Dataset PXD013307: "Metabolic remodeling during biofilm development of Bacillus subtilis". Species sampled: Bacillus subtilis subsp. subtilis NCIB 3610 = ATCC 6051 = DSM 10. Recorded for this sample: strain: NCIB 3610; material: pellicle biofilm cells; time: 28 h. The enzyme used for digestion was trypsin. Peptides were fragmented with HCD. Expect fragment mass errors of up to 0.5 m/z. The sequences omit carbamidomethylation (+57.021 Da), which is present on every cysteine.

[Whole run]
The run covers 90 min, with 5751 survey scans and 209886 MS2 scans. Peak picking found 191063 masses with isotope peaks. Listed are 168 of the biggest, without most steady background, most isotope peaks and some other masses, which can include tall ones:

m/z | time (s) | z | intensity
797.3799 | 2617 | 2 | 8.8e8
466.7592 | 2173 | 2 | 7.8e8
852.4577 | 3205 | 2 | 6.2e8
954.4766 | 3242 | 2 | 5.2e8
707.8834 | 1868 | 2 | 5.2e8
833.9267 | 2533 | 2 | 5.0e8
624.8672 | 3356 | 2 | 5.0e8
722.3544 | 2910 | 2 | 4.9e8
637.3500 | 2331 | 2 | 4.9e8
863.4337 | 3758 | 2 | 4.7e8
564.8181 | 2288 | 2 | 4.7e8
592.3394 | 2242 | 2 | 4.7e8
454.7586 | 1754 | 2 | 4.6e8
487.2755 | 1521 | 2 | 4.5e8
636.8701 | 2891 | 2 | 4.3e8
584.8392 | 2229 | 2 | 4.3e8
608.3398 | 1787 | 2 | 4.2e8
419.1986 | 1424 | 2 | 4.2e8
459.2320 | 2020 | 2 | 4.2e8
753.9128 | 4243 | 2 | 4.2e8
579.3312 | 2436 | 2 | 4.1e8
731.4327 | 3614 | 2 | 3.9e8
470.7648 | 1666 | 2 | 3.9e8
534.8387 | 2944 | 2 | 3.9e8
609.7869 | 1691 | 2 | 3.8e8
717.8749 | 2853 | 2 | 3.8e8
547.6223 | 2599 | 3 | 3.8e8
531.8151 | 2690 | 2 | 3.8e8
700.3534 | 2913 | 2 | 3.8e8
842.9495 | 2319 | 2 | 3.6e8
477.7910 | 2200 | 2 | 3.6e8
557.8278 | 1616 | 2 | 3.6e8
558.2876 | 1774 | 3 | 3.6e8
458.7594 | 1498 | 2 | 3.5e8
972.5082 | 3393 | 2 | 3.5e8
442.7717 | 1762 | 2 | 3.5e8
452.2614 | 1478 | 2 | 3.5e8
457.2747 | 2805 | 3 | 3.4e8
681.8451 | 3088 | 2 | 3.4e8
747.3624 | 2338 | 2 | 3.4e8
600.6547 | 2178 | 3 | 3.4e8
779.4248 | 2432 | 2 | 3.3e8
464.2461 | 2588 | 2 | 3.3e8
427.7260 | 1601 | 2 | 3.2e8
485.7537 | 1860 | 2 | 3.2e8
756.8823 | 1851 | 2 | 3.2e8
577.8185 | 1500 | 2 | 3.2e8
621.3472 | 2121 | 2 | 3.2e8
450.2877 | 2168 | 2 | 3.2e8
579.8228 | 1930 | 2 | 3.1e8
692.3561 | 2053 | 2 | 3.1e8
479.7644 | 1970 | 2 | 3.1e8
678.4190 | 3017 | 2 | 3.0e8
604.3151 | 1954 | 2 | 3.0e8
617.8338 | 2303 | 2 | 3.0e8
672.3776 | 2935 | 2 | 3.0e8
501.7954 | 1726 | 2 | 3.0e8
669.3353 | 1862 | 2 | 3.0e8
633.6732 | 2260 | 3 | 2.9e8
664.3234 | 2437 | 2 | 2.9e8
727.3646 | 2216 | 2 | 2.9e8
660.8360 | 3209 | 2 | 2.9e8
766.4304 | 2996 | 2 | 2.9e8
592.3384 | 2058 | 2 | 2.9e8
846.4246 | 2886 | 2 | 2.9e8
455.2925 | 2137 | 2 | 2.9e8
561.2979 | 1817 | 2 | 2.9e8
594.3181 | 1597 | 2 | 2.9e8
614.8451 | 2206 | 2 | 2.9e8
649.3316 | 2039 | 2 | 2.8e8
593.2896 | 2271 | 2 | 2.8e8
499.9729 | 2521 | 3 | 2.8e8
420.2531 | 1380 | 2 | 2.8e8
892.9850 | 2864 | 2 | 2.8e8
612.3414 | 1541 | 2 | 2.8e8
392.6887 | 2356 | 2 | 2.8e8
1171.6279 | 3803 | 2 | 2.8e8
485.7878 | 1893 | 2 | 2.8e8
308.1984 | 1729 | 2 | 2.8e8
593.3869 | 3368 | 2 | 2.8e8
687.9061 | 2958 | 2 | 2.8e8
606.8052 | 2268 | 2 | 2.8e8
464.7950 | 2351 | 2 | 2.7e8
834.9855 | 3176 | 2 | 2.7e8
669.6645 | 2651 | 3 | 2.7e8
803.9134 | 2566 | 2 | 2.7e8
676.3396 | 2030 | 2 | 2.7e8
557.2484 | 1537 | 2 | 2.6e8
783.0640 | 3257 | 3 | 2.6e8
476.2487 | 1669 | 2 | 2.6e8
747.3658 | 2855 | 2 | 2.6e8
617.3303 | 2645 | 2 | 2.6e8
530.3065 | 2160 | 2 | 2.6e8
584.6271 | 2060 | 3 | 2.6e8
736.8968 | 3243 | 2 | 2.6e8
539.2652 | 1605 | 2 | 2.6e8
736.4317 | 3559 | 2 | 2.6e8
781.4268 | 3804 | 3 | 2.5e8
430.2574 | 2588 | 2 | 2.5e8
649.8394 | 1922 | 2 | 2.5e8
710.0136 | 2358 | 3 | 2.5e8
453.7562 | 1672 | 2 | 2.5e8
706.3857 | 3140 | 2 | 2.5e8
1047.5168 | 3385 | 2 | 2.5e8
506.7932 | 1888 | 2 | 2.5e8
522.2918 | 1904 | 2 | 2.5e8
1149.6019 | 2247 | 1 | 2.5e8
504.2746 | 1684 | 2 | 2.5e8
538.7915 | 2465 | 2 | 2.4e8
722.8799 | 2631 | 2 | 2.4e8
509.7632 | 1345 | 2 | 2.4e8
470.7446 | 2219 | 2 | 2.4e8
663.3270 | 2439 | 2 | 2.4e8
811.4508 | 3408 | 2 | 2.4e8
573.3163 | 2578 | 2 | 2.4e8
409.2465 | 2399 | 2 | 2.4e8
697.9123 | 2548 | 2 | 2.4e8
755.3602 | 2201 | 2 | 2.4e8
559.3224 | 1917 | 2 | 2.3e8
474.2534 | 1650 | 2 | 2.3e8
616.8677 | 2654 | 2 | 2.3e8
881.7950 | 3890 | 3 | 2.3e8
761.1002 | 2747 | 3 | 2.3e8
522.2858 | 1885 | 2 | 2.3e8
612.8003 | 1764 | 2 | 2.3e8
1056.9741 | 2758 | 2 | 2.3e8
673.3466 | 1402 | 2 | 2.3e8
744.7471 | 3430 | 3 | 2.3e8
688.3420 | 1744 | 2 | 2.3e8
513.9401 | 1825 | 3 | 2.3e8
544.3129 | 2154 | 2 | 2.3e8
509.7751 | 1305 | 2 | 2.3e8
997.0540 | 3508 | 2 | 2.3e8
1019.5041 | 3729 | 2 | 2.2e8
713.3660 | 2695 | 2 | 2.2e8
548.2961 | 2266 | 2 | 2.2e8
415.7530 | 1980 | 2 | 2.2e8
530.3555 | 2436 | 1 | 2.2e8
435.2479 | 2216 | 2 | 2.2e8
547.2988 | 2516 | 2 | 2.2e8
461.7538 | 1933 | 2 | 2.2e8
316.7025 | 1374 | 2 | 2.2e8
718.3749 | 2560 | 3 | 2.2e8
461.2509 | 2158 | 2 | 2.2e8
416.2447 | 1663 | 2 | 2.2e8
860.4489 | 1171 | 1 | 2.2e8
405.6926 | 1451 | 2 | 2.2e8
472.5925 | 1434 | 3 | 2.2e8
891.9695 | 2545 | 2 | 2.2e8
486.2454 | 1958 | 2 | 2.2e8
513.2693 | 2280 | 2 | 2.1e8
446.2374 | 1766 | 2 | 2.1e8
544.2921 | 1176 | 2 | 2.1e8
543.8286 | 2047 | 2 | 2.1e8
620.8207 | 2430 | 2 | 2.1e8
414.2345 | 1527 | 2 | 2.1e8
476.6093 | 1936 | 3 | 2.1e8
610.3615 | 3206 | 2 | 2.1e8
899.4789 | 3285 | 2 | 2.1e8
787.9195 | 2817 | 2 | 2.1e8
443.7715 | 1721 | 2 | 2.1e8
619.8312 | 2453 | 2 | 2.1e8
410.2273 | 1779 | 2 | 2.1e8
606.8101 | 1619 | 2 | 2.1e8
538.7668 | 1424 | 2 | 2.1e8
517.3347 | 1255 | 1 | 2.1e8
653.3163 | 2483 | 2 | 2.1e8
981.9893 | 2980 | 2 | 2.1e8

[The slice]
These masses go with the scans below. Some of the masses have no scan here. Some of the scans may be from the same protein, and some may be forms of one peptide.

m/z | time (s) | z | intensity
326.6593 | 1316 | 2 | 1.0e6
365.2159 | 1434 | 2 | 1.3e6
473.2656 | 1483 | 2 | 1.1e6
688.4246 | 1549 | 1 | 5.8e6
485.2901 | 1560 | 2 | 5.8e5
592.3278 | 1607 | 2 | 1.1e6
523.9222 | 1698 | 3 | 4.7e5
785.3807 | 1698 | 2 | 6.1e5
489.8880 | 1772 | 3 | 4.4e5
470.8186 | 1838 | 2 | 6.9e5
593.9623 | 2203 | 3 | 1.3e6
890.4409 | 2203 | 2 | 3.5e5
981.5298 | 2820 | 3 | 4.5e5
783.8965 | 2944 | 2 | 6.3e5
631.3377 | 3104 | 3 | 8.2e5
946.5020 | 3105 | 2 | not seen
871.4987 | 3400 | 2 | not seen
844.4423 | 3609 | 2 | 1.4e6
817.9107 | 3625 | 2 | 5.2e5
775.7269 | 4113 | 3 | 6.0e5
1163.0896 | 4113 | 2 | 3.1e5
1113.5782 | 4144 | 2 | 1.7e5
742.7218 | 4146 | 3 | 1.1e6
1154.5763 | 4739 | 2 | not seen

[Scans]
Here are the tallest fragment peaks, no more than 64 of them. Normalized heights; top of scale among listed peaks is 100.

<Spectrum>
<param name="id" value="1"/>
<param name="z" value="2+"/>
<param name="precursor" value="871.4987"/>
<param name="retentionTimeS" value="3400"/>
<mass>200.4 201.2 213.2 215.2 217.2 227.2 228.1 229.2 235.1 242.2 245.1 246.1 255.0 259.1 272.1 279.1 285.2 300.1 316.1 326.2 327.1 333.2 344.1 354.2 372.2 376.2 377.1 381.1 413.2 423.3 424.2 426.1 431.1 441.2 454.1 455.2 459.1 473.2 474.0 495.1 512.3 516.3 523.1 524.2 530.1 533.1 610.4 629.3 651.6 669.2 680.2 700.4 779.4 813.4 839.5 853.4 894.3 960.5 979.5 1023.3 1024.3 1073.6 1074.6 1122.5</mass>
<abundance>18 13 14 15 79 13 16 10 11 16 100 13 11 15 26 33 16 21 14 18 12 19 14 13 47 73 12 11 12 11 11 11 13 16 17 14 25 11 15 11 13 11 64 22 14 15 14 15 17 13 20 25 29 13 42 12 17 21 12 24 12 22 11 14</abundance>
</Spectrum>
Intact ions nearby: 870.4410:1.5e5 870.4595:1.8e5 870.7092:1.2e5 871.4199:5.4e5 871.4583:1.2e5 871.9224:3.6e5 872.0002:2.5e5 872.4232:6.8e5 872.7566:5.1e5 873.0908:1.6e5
Annotation: 242.2 b3; 354.2 y3-18; 372.2 y3; 413.2 a5; 423.3 b5-18; 424.2 b5-17; 441.2 b5; 473.2 y4; 512.3 y5-18; 629.3 y6; 669.2 b7; 700.4 y7; 813.4 y8; 960.5 y9; 1073.6 y10; 1074.6 y10 M+1
Peptide: GLAQADIIFIAVGTPQK (near certain)
Source protein: UDP-glucose 6-dehydrogenase YwqF (ywqF, P96718)

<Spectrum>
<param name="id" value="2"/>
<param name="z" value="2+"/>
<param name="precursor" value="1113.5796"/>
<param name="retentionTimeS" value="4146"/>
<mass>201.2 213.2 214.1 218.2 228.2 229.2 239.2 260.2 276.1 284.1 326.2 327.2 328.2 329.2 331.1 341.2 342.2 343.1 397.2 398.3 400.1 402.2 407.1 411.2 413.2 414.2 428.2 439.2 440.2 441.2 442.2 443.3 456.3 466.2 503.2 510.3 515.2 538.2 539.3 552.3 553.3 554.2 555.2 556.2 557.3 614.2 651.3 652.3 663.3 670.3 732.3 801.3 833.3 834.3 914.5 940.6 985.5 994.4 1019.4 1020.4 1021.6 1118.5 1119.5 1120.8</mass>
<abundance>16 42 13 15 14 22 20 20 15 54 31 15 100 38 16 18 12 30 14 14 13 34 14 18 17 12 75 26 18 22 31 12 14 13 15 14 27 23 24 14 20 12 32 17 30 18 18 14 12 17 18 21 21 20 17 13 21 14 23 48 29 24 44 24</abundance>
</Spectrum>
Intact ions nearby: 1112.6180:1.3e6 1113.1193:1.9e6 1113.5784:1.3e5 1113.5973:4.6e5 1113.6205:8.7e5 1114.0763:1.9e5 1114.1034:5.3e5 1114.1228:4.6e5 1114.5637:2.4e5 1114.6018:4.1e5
Annotation: 260.2 y2; 331.1 b3; 402.2 b4; 515.2 b5; 614.2 b6
Peptide: DTNALVQIAGNVEHDFELLK (toss-up); AIGLSDRPALFTSEDVSRYK with an M+1 precursor (long shot)
More than one sequence is compatible with the scan.
Source protein: UDP-glucose 6-dehydrogenase YwqF (ywqF, P96718), if the peptide is right

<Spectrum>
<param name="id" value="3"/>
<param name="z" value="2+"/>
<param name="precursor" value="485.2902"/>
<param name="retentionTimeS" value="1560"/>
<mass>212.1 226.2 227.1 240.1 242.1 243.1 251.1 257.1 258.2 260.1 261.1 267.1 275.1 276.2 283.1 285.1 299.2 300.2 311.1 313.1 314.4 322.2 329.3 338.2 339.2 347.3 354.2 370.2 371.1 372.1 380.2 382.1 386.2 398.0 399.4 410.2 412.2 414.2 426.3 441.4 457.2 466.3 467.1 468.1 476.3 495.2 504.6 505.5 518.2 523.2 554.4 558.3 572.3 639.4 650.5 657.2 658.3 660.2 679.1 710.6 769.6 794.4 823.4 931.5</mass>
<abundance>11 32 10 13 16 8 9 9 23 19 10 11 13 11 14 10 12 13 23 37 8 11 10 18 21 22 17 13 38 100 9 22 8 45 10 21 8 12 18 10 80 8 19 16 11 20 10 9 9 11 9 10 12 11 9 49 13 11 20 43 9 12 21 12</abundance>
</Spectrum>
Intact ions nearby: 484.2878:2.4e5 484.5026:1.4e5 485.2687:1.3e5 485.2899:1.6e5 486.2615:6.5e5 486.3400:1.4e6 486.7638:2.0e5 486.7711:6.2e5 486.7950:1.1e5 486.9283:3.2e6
Annotation: 242.1 y2-18; 260.1 y2; 299.2 b3; 313.1 y3-18; 370.2 a4 or y4-18; 371.1 y4-17; 380.2 b4-18; 398.0 b4; 476.3 precursor-18^2; 495.2 b5; 572.3 y6; 639.4 b7; 823.4 b9
Peptide: KAVVPSGAIQ (near certain)
Source protein: UDP-glucose 6-dehydrogenase YwqF (ywqF, P96718)

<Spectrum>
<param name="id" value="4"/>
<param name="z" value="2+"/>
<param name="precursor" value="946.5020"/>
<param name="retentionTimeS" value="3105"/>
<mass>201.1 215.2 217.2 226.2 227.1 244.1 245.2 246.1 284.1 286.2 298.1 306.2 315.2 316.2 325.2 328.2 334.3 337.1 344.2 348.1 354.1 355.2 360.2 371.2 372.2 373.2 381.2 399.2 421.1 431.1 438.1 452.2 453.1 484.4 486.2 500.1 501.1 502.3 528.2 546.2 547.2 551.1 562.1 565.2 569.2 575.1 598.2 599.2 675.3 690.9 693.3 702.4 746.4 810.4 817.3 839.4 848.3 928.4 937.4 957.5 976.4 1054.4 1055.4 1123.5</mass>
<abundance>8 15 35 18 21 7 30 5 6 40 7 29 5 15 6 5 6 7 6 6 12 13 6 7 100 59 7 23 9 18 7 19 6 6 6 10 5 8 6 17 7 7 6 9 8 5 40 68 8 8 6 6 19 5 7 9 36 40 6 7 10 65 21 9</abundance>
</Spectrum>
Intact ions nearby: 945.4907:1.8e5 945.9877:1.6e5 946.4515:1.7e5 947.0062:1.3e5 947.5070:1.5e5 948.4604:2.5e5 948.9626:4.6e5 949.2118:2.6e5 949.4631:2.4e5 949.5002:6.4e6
Annotation: 215.2 b2; 286.2 b3; 306.2 y2; 371.2 a4; 381.2 b4-18; 399.2 b4; 421.1 y3; 484.4 a5; 569.2 b6; 690.9 y12^2; 839.4 y15^2; 848.3 y7; 976.4 y8; 1123.5 y9
Peptide: TIALLGLSFKPNTDDMR (near certain)
Source protein: UDP-glucose 6-dehydrogenase YwqF (ywqF, P96718)

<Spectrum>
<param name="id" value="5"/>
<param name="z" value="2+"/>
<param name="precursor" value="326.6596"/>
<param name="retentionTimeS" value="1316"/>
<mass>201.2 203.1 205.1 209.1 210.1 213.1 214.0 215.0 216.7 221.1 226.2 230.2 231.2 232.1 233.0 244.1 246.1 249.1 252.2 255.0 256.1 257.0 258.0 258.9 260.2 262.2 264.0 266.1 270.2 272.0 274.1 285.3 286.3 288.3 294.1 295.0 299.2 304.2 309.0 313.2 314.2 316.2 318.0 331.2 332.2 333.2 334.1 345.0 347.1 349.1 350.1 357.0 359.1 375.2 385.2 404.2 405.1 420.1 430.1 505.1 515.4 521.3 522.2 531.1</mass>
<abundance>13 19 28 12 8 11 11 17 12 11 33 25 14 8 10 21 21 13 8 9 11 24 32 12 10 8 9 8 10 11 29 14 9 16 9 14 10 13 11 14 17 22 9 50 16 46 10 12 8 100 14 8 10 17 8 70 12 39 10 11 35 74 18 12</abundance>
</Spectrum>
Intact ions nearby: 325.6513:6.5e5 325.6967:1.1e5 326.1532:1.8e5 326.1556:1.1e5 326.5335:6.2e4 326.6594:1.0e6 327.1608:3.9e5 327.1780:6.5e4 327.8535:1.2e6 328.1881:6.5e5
Annotation: none
Peptide: none found

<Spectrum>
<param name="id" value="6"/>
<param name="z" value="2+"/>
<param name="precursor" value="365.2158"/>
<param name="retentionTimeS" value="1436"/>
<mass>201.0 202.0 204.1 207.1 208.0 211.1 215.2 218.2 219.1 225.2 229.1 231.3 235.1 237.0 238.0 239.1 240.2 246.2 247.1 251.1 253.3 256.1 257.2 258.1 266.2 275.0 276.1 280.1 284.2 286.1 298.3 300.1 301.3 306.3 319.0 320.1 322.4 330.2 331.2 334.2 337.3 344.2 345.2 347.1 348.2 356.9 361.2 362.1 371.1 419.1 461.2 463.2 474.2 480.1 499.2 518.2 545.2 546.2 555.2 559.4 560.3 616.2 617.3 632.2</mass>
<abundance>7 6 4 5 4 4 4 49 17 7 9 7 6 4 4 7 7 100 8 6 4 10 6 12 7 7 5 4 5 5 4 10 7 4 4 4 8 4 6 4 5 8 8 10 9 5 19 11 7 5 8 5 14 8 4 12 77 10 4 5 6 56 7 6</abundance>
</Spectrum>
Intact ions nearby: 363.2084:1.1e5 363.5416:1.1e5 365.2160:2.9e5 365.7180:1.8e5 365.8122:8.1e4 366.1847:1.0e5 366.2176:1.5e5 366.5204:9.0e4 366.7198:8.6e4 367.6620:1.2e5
Annotation: 229.1 y2-17; 246.2 y2; 256.1 b3; 344.2 y3-17; 361.2 y3; 474.2 y4; 545.2 y5; 546.2 y5 M+1; 555.2 b6; 616.2 y6; 617.3 y6 M+1
Peptide: LAALDAR (near certain)
Source protein: UDP-glucose 6-dehydrogenase YwqF (ywqF, P96718)

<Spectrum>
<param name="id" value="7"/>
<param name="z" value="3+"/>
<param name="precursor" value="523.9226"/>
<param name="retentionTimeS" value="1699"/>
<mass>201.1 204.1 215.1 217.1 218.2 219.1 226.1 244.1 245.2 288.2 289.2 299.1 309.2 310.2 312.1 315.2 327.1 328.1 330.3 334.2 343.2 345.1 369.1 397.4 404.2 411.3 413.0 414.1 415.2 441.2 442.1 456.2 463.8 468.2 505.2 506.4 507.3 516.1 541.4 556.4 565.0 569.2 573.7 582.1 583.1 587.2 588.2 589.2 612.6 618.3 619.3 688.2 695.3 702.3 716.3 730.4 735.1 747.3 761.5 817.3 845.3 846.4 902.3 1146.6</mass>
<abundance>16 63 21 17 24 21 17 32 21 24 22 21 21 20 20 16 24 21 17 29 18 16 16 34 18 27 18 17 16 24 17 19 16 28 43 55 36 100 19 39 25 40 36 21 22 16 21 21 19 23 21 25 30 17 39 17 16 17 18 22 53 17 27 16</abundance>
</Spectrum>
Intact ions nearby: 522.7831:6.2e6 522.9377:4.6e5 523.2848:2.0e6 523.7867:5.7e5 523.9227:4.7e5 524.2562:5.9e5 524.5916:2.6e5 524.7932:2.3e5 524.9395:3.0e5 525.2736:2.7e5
Annotation: 201.1 y2-17; 218.2 y2; 289.2 y3; 404.2 y4; 413.0 b8^2; 468.2 b5; 505.2 y5; 587.2 y11^2; 618.3 y6; 695.3 b7
Peptide: SDGHANLEQITDAAK (near certain)
Source protein: UDP-glucose 6-dehydrogenase YwqF (ywqF, P96718)

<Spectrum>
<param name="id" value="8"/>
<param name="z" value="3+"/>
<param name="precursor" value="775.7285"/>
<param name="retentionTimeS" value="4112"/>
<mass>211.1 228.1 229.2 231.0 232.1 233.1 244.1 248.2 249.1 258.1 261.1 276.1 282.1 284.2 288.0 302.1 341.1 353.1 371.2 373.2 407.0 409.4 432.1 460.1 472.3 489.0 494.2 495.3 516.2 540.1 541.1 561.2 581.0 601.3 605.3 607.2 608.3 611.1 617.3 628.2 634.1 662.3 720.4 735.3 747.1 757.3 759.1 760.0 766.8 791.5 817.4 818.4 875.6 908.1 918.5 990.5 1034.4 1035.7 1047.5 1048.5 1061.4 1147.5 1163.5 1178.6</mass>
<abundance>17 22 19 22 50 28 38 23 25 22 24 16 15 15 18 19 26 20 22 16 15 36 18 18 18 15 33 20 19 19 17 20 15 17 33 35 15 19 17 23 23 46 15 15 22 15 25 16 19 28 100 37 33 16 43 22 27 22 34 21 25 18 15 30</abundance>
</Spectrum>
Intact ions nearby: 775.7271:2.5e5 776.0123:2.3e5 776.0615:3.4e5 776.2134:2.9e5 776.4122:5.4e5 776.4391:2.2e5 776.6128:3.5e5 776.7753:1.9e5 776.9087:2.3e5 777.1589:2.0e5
Annotation: 232.1 y2; 258.1 b2-18; 276.1 b2; 373.2 b3; 409.4 y7^2; 494.2 y4; 607.2 y5; 608.3 y5 M+1; 628.2 b6; 720.4 y6; 791.5 b7; 817.4 y7; 818.4 y7 M+1; 918.5 y8; 990.5 b17^2; 1034.4 b9; 1047.5 y9; 1048.5 y9 M+1; 1147.5 b10; 1178.6 y10
Peptide: QFPLAAYQDLMETPLIFDGR (near certain)
Source protein: UDP-glucose 6-dehydrogenase YwqF (ywqF, P96718)

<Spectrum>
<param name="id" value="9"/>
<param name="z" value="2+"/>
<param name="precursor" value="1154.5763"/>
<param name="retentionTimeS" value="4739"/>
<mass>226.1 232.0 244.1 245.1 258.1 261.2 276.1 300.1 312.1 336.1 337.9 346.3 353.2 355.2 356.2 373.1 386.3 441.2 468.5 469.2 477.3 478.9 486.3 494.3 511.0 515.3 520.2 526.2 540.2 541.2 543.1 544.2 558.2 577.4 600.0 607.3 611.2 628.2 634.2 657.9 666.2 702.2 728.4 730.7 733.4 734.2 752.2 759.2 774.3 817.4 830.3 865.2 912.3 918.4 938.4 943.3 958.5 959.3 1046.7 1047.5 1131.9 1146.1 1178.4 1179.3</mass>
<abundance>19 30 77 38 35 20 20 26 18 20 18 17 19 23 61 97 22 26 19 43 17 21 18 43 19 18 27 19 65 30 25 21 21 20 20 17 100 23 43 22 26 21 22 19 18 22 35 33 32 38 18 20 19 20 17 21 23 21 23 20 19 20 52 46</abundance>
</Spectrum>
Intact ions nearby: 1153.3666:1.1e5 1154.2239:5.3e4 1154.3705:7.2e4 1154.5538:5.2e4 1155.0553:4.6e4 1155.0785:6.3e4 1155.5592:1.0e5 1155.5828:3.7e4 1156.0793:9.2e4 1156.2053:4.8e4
Relative to scan 8, this peptide measures about 17.03 Da lighter. Recurring here: scan 8's y2, y4, y5, y7, y8 and y10. Shifted by that mass: that scan's b3 to 356.2, b6 to 611.2, b7 to 774.3.
Annotation: 232.0 y2; 356.2 b3; 441.2 a4; 469.2 b4; 494.3 y4; 540.2 b5; 541.2 b5 M+1; 607.3 y5; 611.2 b6; 774.3 b7; 817.4 y7; 918.4 y8; 1178.4 y10; 1179.3 y10 M+1
Peptide: [Gln->pyro-Glu]-QFPLAAYQDLMETPLIFDGR (near certain)
Source protein: UDP-glucose 6-dehydrogenase YwqF (ywqF, P96718)

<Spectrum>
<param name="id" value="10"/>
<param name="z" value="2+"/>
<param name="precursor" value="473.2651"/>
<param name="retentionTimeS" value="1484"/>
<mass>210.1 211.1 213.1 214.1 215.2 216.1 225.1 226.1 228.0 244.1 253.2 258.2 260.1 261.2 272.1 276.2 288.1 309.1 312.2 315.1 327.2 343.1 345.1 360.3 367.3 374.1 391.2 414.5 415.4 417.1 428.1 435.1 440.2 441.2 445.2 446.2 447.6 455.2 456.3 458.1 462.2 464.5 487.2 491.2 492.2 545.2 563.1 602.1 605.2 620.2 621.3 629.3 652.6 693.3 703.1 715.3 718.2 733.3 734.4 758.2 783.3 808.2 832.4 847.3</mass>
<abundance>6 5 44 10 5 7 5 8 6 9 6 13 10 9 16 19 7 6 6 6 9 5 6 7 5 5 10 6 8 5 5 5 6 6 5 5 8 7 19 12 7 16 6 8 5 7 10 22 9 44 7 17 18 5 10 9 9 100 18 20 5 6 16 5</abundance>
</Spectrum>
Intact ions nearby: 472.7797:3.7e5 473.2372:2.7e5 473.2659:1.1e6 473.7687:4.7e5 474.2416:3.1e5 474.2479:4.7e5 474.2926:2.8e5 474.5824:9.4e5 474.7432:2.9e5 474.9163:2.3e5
Annotation: 213.1 b2; 258.2 y2-18; 276.2 y2; 374.1 y3-17; 391.2 y3; 445.2 y4-17; 456.3 a5; 462.2 y4; 464.5 precursor-18^2; 545.2 y5-18; 563.1 y5; 620.2 y6; 621.3 y6 M+1; 715.3 y7-18; 733.3 y7; 734.4 y7 M+1; 832.4 y8
Peptide: IVIGTADEK (near certain)
Source protein: UDP-glucose 6-dehydrogenase YwqF (ywqF, P96718)

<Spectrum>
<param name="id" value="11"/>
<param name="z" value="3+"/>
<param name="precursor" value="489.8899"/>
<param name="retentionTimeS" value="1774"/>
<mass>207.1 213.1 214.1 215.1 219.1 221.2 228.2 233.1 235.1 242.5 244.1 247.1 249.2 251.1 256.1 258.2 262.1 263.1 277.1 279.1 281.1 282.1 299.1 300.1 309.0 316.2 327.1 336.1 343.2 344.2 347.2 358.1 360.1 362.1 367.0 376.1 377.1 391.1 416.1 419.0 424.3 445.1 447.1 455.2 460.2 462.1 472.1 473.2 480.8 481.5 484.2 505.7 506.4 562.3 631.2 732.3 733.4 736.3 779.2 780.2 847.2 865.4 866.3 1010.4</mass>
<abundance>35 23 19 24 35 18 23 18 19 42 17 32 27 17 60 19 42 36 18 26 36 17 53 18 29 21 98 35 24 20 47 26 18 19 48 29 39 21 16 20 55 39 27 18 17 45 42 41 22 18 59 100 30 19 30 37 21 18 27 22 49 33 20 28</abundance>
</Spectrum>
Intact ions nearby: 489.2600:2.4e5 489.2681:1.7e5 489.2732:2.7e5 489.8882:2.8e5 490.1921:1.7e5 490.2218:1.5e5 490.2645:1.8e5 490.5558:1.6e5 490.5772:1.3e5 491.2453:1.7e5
Annotation: 256.1 b3-18; 316.2 y5^2; 327.1 b4-18; 347.2 y3; 367.0 y6^2; 419.0 b8^2; 424.3 y7^2; 447.1 y12^3; 484.2 y4; 505.7 y8^2; 562.3 y9^2; 631.2 y5; 732.3 y6; 733.4 y6 M+1; 736.3 b7; 847.2 y7; 1010.4 y8
Peptide: EGSAIYDTFHGDR (near certain)
Source protein: UDP-glucose 6-dehydrogenase YwqF (ywqF, P96718)

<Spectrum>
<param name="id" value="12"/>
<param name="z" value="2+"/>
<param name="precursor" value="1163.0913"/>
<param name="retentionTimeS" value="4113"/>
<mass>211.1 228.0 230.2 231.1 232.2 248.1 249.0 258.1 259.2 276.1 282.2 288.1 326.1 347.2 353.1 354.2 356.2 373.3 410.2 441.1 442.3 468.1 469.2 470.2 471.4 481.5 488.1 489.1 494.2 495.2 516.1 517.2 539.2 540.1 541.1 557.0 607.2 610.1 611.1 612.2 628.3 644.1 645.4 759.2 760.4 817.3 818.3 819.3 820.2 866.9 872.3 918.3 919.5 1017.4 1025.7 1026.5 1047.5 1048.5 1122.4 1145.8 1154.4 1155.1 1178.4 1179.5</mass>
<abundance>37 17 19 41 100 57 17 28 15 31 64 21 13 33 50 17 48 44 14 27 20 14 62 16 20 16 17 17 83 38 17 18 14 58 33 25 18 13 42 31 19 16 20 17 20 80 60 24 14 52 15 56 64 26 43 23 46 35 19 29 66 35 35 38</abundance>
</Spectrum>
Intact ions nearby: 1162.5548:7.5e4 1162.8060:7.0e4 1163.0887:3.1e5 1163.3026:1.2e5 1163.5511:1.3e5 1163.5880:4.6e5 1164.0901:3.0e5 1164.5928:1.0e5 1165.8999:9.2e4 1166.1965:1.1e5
The same neutral mass as scan 8, at another charge and at about the same time. Recurring here: that scan's b6, y2, y4, y5, y7, y8, y9 and y10.
Annotation: 232.2 y2; 248.1 a2; 258.1 b2-18; 276.1 b2; 347.2 y3; 356.2 b3-17; 373.3 b3; 468.1 b4-18; 469.2 b4-17; 470.2 b4-17 M+1; 494.2 y4; 539.2 b5-18; 540.1 b5-17; 607.2 y5; 610.1 b6-18; 628.3 b6; 817.3 y7; 918.3 y8; 919.5 b8; 1017.4 b9-17; 1025.7 y18^2; 1047.5 y9; 1048.5 y9 M+1; 1154.4 precursor-18^2; 1178.4 y10
Peptide: QFPLAAYQDLMETPLIFDGR (very likely)
Source protein: UDP-glucose 6-dehydrogenase YwqF (ywqF, P96718)

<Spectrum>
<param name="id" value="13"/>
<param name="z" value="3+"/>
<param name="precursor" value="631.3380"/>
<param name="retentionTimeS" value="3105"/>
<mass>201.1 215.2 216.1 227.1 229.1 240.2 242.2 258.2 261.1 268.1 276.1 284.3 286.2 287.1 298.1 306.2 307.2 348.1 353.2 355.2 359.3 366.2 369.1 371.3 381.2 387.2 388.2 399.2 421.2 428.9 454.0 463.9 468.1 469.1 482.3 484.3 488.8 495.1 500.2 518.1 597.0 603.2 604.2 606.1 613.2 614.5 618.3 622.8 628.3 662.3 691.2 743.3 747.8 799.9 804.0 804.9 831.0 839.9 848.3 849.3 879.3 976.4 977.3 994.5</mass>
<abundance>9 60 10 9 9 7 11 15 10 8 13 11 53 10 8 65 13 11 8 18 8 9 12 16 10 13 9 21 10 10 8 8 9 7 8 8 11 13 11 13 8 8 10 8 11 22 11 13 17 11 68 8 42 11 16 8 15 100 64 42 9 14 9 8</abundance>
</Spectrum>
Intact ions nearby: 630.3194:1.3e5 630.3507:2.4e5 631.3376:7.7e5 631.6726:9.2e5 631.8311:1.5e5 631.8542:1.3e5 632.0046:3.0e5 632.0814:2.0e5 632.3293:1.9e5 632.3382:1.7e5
The same neutral mass as scan 4, in a different charge state and at about the same time. The peaks in common include scan 4's b3, b4, y2, y3, y7, y8, y12^2 and y15^2.
Annotation: 215.2 b2; 258.2 a3; 268.1 b3-18; 286.2 b3; 306.2 y2; 381.2 b4-18; 399.2 b4; 421.2 y3; 488.8 y8^2; 518.1 y4-18; 606.1 y10^2; 628.3 b12^2; 662.3 y11^2; 691.2 y12^2; 747.8 y13^2; 804.0 y14^2; 839.9 y15^2; 848.3 y7; 849.3 y7 M+1; 976.4 y8; 977.3 y8 M+1
Peptide: TIALLGLSFKPNTDDMR (near certain)
Source protein: UDP-glucose 6-dehydrogenase YwqF (ywqF, P96718)

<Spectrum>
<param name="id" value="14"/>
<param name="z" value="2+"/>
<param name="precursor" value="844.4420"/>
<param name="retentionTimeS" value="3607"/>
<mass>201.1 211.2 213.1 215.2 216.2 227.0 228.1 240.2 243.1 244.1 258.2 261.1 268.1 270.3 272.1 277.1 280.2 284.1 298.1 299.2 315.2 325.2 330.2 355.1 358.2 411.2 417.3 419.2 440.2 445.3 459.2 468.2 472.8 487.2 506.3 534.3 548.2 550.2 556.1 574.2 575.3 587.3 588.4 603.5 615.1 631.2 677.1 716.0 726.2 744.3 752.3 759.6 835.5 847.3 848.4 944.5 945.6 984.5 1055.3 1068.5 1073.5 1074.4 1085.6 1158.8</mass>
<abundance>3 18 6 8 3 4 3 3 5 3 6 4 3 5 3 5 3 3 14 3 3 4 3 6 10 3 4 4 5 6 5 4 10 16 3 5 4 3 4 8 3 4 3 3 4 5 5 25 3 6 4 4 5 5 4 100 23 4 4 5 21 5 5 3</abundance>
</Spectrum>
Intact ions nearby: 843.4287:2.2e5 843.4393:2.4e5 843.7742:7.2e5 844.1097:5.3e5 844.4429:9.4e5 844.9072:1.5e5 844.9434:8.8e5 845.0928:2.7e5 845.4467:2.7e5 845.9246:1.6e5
Annotation: 258.2 b3; 355.1 b4; 419.2 y3; 440.2 a5; 468.2 b5; 472.8 y8^2; 548.2 y4; 587.3 a6; 716.0 y12^2; 744.3 b7; 847.3 y7; 944.5 y8; 945.6 y8 M+1; 1073.5 y9; 1074.4 y9 M+1
Peptide: GISPIFEPGLEELMR (near certain)
Source protein: UDP-glucose 6-dehydrogenase YwqF (ywqF, P96718)

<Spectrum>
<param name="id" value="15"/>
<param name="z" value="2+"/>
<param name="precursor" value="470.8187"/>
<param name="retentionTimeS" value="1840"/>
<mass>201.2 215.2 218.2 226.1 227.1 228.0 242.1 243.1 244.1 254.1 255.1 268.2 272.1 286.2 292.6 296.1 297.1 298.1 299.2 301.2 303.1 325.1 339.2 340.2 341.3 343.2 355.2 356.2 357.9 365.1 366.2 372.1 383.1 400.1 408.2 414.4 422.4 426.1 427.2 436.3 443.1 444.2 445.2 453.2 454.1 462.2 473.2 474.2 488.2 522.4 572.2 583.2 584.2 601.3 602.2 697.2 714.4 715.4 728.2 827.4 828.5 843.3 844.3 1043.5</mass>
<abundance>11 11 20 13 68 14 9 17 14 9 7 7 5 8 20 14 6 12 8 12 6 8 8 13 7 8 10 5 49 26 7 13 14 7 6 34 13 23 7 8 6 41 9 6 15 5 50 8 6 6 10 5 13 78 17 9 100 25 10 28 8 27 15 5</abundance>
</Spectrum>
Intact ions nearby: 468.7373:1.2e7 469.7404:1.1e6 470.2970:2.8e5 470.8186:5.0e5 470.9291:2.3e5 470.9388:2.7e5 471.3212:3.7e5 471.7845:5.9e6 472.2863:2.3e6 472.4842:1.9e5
Annotation: 227.1 b2; 355.2 b3; 357.9 y6^2; 414.4 y7^2; 473.2 y4; 474.2 y4 M+1; 714.4 y6; 715.4 y6 M+1; 827.4 y7; 828.5 y7 M+1
Peptide: LLKLNLAR (long shot); LLLKNLAR (long shot)
The order of two neighbouring residues is in doubt.
Source protein: Beta family protein (P5658_13185, A0AC61YVD7), if the peptide is right

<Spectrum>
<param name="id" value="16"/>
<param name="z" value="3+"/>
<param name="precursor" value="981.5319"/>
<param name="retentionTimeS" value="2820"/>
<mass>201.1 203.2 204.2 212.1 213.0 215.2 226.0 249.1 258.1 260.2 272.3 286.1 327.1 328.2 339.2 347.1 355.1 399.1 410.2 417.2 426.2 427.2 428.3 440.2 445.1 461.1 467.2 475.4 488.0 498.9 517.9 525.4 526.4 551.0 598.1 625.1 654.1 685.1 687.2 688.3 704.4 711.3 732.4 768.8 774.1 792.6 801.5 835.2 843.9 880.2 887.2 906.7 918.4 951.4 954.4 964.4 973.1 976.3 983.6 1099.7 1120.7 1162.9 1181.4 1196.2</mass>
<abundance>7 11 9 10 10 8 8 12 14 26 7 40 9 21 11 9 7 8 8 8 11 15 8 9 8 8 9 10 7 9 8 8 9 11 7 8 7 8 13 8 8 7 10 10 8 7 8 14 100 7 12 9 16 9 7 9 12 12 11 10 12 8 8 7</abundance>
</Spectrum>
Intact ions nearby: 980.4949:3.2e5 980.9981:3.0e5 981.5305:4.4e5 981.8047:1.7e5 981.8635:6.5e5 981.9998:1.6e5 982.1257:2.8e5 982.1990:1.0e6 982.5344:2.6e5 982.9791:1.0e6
Annotation: none
Peptide: no peptide assigned

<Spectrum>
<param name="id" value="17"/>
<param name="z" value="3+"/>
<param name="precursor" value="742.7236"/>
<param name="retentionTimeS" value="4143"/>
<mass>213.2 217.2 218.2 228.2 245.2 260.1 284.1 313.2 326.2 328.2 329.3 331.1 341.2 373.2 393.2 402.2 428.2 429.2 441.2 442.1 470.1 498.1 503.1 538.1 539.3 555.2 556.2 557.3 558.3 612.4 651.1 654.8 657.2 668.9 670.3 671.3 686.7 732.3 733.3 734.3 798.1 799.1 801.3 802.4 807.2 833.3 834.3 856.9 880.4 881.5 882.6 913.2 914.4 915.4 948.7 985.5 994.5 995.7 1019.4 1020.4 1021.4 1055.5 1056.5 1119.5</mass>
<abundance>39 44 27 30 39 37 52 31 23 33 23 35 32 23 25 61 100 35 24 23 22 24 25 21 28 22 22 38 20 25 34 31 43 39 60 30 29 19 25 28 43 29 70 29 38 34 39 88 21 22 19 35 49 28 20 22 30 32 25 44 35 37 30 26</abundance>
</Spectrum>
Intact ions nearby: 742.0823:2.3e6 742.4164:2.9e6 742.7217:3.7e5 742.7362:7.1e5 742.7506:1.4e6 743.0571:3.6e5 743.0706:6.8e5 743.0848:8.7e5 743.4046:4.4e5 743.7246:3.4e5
Annotation: 217.2 b2; 260.1 y2; 331.1 b3; 373.2 y3; 402.2 b4; 651.1 y11^2; 686.7 y12^2; 732.3 b14^2; 807.2 y14^2; 856.9 y15^2; 913.2 y16^2; 948.7 y17^2
Peptide: DTNALVQIAGNVEHDFELLK (very likely)
Source protein: UDP-glucose 6-dehydrogenase YwqF (ywqF, P96718)

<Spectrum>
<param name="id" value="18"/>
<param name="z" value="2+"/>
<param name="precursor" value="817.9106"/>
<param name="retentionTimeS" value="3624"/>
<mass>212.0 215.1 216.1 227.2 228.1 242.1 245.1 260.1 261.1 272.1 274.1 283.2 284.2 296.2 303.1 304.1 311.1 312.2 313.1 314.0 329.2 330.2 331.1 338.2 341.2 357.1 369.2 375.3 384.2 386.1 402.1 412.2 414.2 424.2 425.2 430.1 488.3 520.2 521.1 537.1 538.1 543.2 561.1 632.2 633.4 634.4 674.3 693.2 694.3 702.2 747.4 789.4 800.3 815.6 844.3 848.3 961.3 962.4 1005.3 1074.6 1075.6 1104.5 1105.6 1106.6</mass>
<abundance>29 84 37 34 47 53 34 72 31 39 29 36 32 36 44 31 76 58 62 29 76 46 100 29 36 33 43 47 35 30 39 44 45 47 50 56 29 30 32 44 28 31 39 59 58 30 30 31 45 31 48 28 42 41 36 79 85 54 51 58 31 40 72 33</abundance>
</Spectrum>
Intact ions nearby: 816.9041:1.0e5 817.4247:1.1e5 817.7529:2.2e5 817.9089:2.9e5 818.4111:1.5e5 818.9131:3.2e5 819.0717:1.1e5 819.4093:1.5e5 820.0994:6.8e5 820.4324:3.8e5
Annotation: 242.1 y2-18 or b3-18; 260.1 y2 or b3; 313.1 b4-18; 331.1 b4; 375.3 y3; 430.1 b5; 561.1 b6; 632.2 y5; 674.3 b7; 747.4 y6; 789.4 y14^2; 848.3 y7; 961.3 y8; 962.4 y8 M+1; 1074.6 y9; 1075.6 y9 M+1
Peptide: GSDAVMILTDWADIK (near certain)
Source protein: UDP-glucose 6-dehydrogenase YwqF (ywqF, P96718)

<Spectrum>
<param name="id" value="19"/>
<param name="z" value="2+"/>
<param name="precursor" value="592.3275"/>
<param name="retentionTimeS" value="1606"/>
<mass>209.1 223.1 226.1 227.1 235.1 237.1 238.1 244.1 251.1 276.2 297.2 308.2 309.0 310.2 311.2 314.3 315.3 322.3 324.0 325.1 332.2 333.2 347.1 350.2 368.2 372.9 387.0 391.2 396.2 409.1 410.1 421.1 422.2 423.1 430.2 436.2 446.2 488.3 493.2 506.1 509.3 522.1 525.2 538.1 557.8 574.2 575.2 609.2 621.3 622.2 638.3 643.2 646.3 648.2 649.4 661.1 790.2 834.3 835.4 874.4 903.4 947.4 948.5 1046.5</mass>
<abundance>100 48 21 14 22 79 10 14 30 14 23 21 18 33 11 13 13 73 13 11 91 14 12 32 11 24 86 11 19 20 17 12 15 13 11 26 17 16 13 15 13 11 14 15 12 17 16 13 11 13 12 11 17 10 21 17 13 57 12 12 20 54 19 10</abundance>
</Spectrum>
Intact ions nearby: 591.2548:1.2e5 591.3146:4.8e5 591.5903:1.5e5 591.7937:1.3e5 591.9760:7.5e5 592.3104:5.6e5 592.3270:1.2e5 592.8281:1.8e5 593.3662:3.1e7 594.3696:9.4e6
Annotation: 209.1 a2; 237.1 b2; 310.2 y2; 322.3 a3; 332.2 b3-18; 350.2 b3; 421.1 y3-18; 538.1 y4; 609.2 y5; 646.3 b6; 834.3 y7; 835.4 y7 M+1; 874.4 b8; 947.4 y8; 948.5 y8 M+1; 1046.5 y9
Peptide: HVLPQAVEYK (near certain)
Source protein: UDP-glucose 6-dehydrogenase YwqF (ywqF, P96718)

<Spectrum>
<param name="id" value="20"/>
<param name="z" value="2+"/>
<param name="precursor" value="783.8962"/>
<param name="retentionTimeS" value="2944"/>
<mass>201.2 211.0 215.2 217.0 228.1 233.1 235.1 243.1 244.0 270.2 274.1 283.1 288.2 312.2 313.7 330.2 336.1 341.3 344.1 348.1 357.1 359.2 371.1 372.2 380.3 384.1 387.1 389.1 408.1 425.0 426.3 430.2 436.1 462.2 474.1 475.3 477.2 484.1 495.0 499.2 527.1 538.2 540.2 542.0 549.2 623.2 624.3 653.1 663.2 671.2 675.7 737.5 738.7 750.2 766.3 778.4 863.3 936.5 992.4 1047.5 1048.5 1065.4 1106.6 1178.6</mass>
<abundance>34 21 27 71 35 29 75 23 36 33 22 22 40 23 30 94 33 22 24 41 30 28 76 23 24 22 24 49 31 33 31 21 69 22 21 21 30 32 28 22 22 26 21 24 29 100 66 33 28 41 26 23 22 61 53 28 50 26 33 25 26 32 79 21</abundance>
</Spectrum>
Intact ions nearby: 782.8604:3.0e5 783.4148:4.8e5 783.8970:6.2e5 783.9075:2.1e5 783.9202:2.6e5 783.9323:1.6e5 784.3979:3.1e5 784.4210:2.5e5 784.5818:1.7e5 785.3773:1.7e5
Annotation: 201.2 b2; 330.2 b3-18; 348.1 b3; 436.1 y3; 549.2 y4; 663.2 y5; 750.2 y6; 863.3 y7; 992.4 y8; 1106.6 y9
Peptide: ISFINEISNICEK (near certain)
Source protein: UDP-glucose 6-dehydrogenase YwqF (ywqF, P96718)

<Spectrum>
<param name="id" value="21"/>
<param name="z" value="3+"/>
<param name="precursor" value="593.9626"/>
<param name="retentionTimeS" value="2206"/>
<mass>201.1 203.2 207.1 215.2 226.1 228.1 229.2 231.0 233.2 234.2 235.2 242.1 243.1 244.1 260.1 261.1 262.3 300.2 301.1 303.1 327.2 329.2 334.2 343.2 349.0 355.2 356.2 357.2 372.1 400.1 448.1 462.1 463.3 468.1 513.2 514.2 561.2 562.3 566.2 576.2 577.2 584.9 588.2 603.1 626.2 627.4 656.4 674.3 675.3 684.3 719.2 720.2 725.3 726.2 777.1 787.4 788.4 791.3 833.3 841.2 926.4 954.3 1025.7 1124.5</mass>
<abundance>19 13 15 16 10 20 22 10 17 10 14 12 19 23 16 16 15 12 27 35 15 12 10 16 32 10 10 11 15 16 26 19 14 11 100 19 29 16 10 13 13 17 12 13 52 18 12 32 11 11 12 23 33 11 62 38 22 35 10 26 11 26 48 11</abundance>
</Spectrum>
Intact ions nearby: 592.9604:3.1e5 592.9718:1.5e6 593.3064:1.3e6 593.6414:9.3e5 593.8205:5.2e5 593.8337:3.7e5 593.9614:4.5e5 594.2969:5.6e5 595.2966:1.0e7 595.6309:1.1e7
Annotation: 228.1 b3; 303.1 y2; 513.2 y9^2; 561.2 y16^3; 588.2 precursor-18^3; 603.1 y5; 777.1 y14^2; 791.3 y7; 954.3 y8; 1124.5 y10
Peptide: VGADIEAVAYGMGQDKR (near certain)
Source protein: UDP-glucose 6-dehydrogenase YwqF (ywqF, P96718)

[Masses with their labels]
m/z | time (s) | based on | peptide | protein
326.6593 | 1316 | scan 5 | unlabelled | -
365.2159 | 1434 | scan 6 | LAALDAR | ywqF
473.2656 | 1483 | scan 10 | IVIGTADEK | ywqF
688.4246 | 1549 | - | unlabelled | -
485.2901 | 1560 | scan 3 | KAVVPSGAIQ | ywqF
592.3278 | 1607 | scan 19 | HVLPQAVEYK | ywqF
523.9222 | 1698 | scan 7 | SDGHANLEQITDAAK | ywqF
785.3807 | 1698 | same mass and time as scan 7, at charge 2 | SDGHANLEQITDAAK | ywqF
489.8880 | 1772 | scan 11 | EGSAIYDTFHGDR | ywqF
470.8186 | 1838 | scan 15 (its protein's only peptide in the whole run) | LLKLNLAR (only a guess) | Beta family protein (A0AC61YVD7), if the peptide is right (rests on one peptide)
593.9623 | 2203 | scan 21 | VGADIEAVAYGMGQDKR | ywqF
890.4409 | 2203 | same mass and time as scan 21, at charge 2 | VGADIEAVAYGMGQDKR | ywqF
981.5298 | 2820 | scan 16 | unlabelled | -
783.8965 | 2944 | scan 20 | ISFINEISNICEK | ywqF
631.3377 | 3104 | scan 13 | TIALLGLSFKPNTDDMR | ywqF
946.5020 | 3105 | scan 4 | TIALLGLSFKPNTDDMR | ywqF
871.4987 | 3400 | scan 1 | GLAQADIIFIAVGTPQK | ywqF
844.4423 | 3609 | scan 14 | GISPIFEPGLEELMR | ywqF
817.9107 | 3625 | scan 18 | GSDAVMILTDWADIK | ywqF
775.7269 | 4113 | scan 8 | QFPLAAYQDLMETPLIFDGR | ywqF
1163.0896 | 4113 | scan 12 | QFPLAAYQDLMETPLIFDGR | ywqF
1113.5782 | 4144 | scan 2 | DTNALVQIAGNVEHDFELLK (uncertain) | ywqF, if the peptide is right
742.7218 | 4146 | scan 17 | DTNALVQIAGNVEHDFELLK | ywqF
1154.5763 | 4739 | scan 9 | [Gln->pyro-Glu]-QFPLAAYQDLMETPLIFDGR | ywqF

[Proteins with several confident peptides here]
- Scans 1, 3, 4, 6, 7, 8, 9, 10, 11, 12, 13, 14, 17, 18, 19, 20 and 21: 14 peptides of UDP-glucose 6-dehydrogenase YwqF (ywqF, P96718). These scans cover residues 42-56, 73-104, 155-176, 215-244, 264-283, 311-327, 338-344, 358-367, 376-410 and 431-440 of its 440 residues. Scan 2 may belong here too.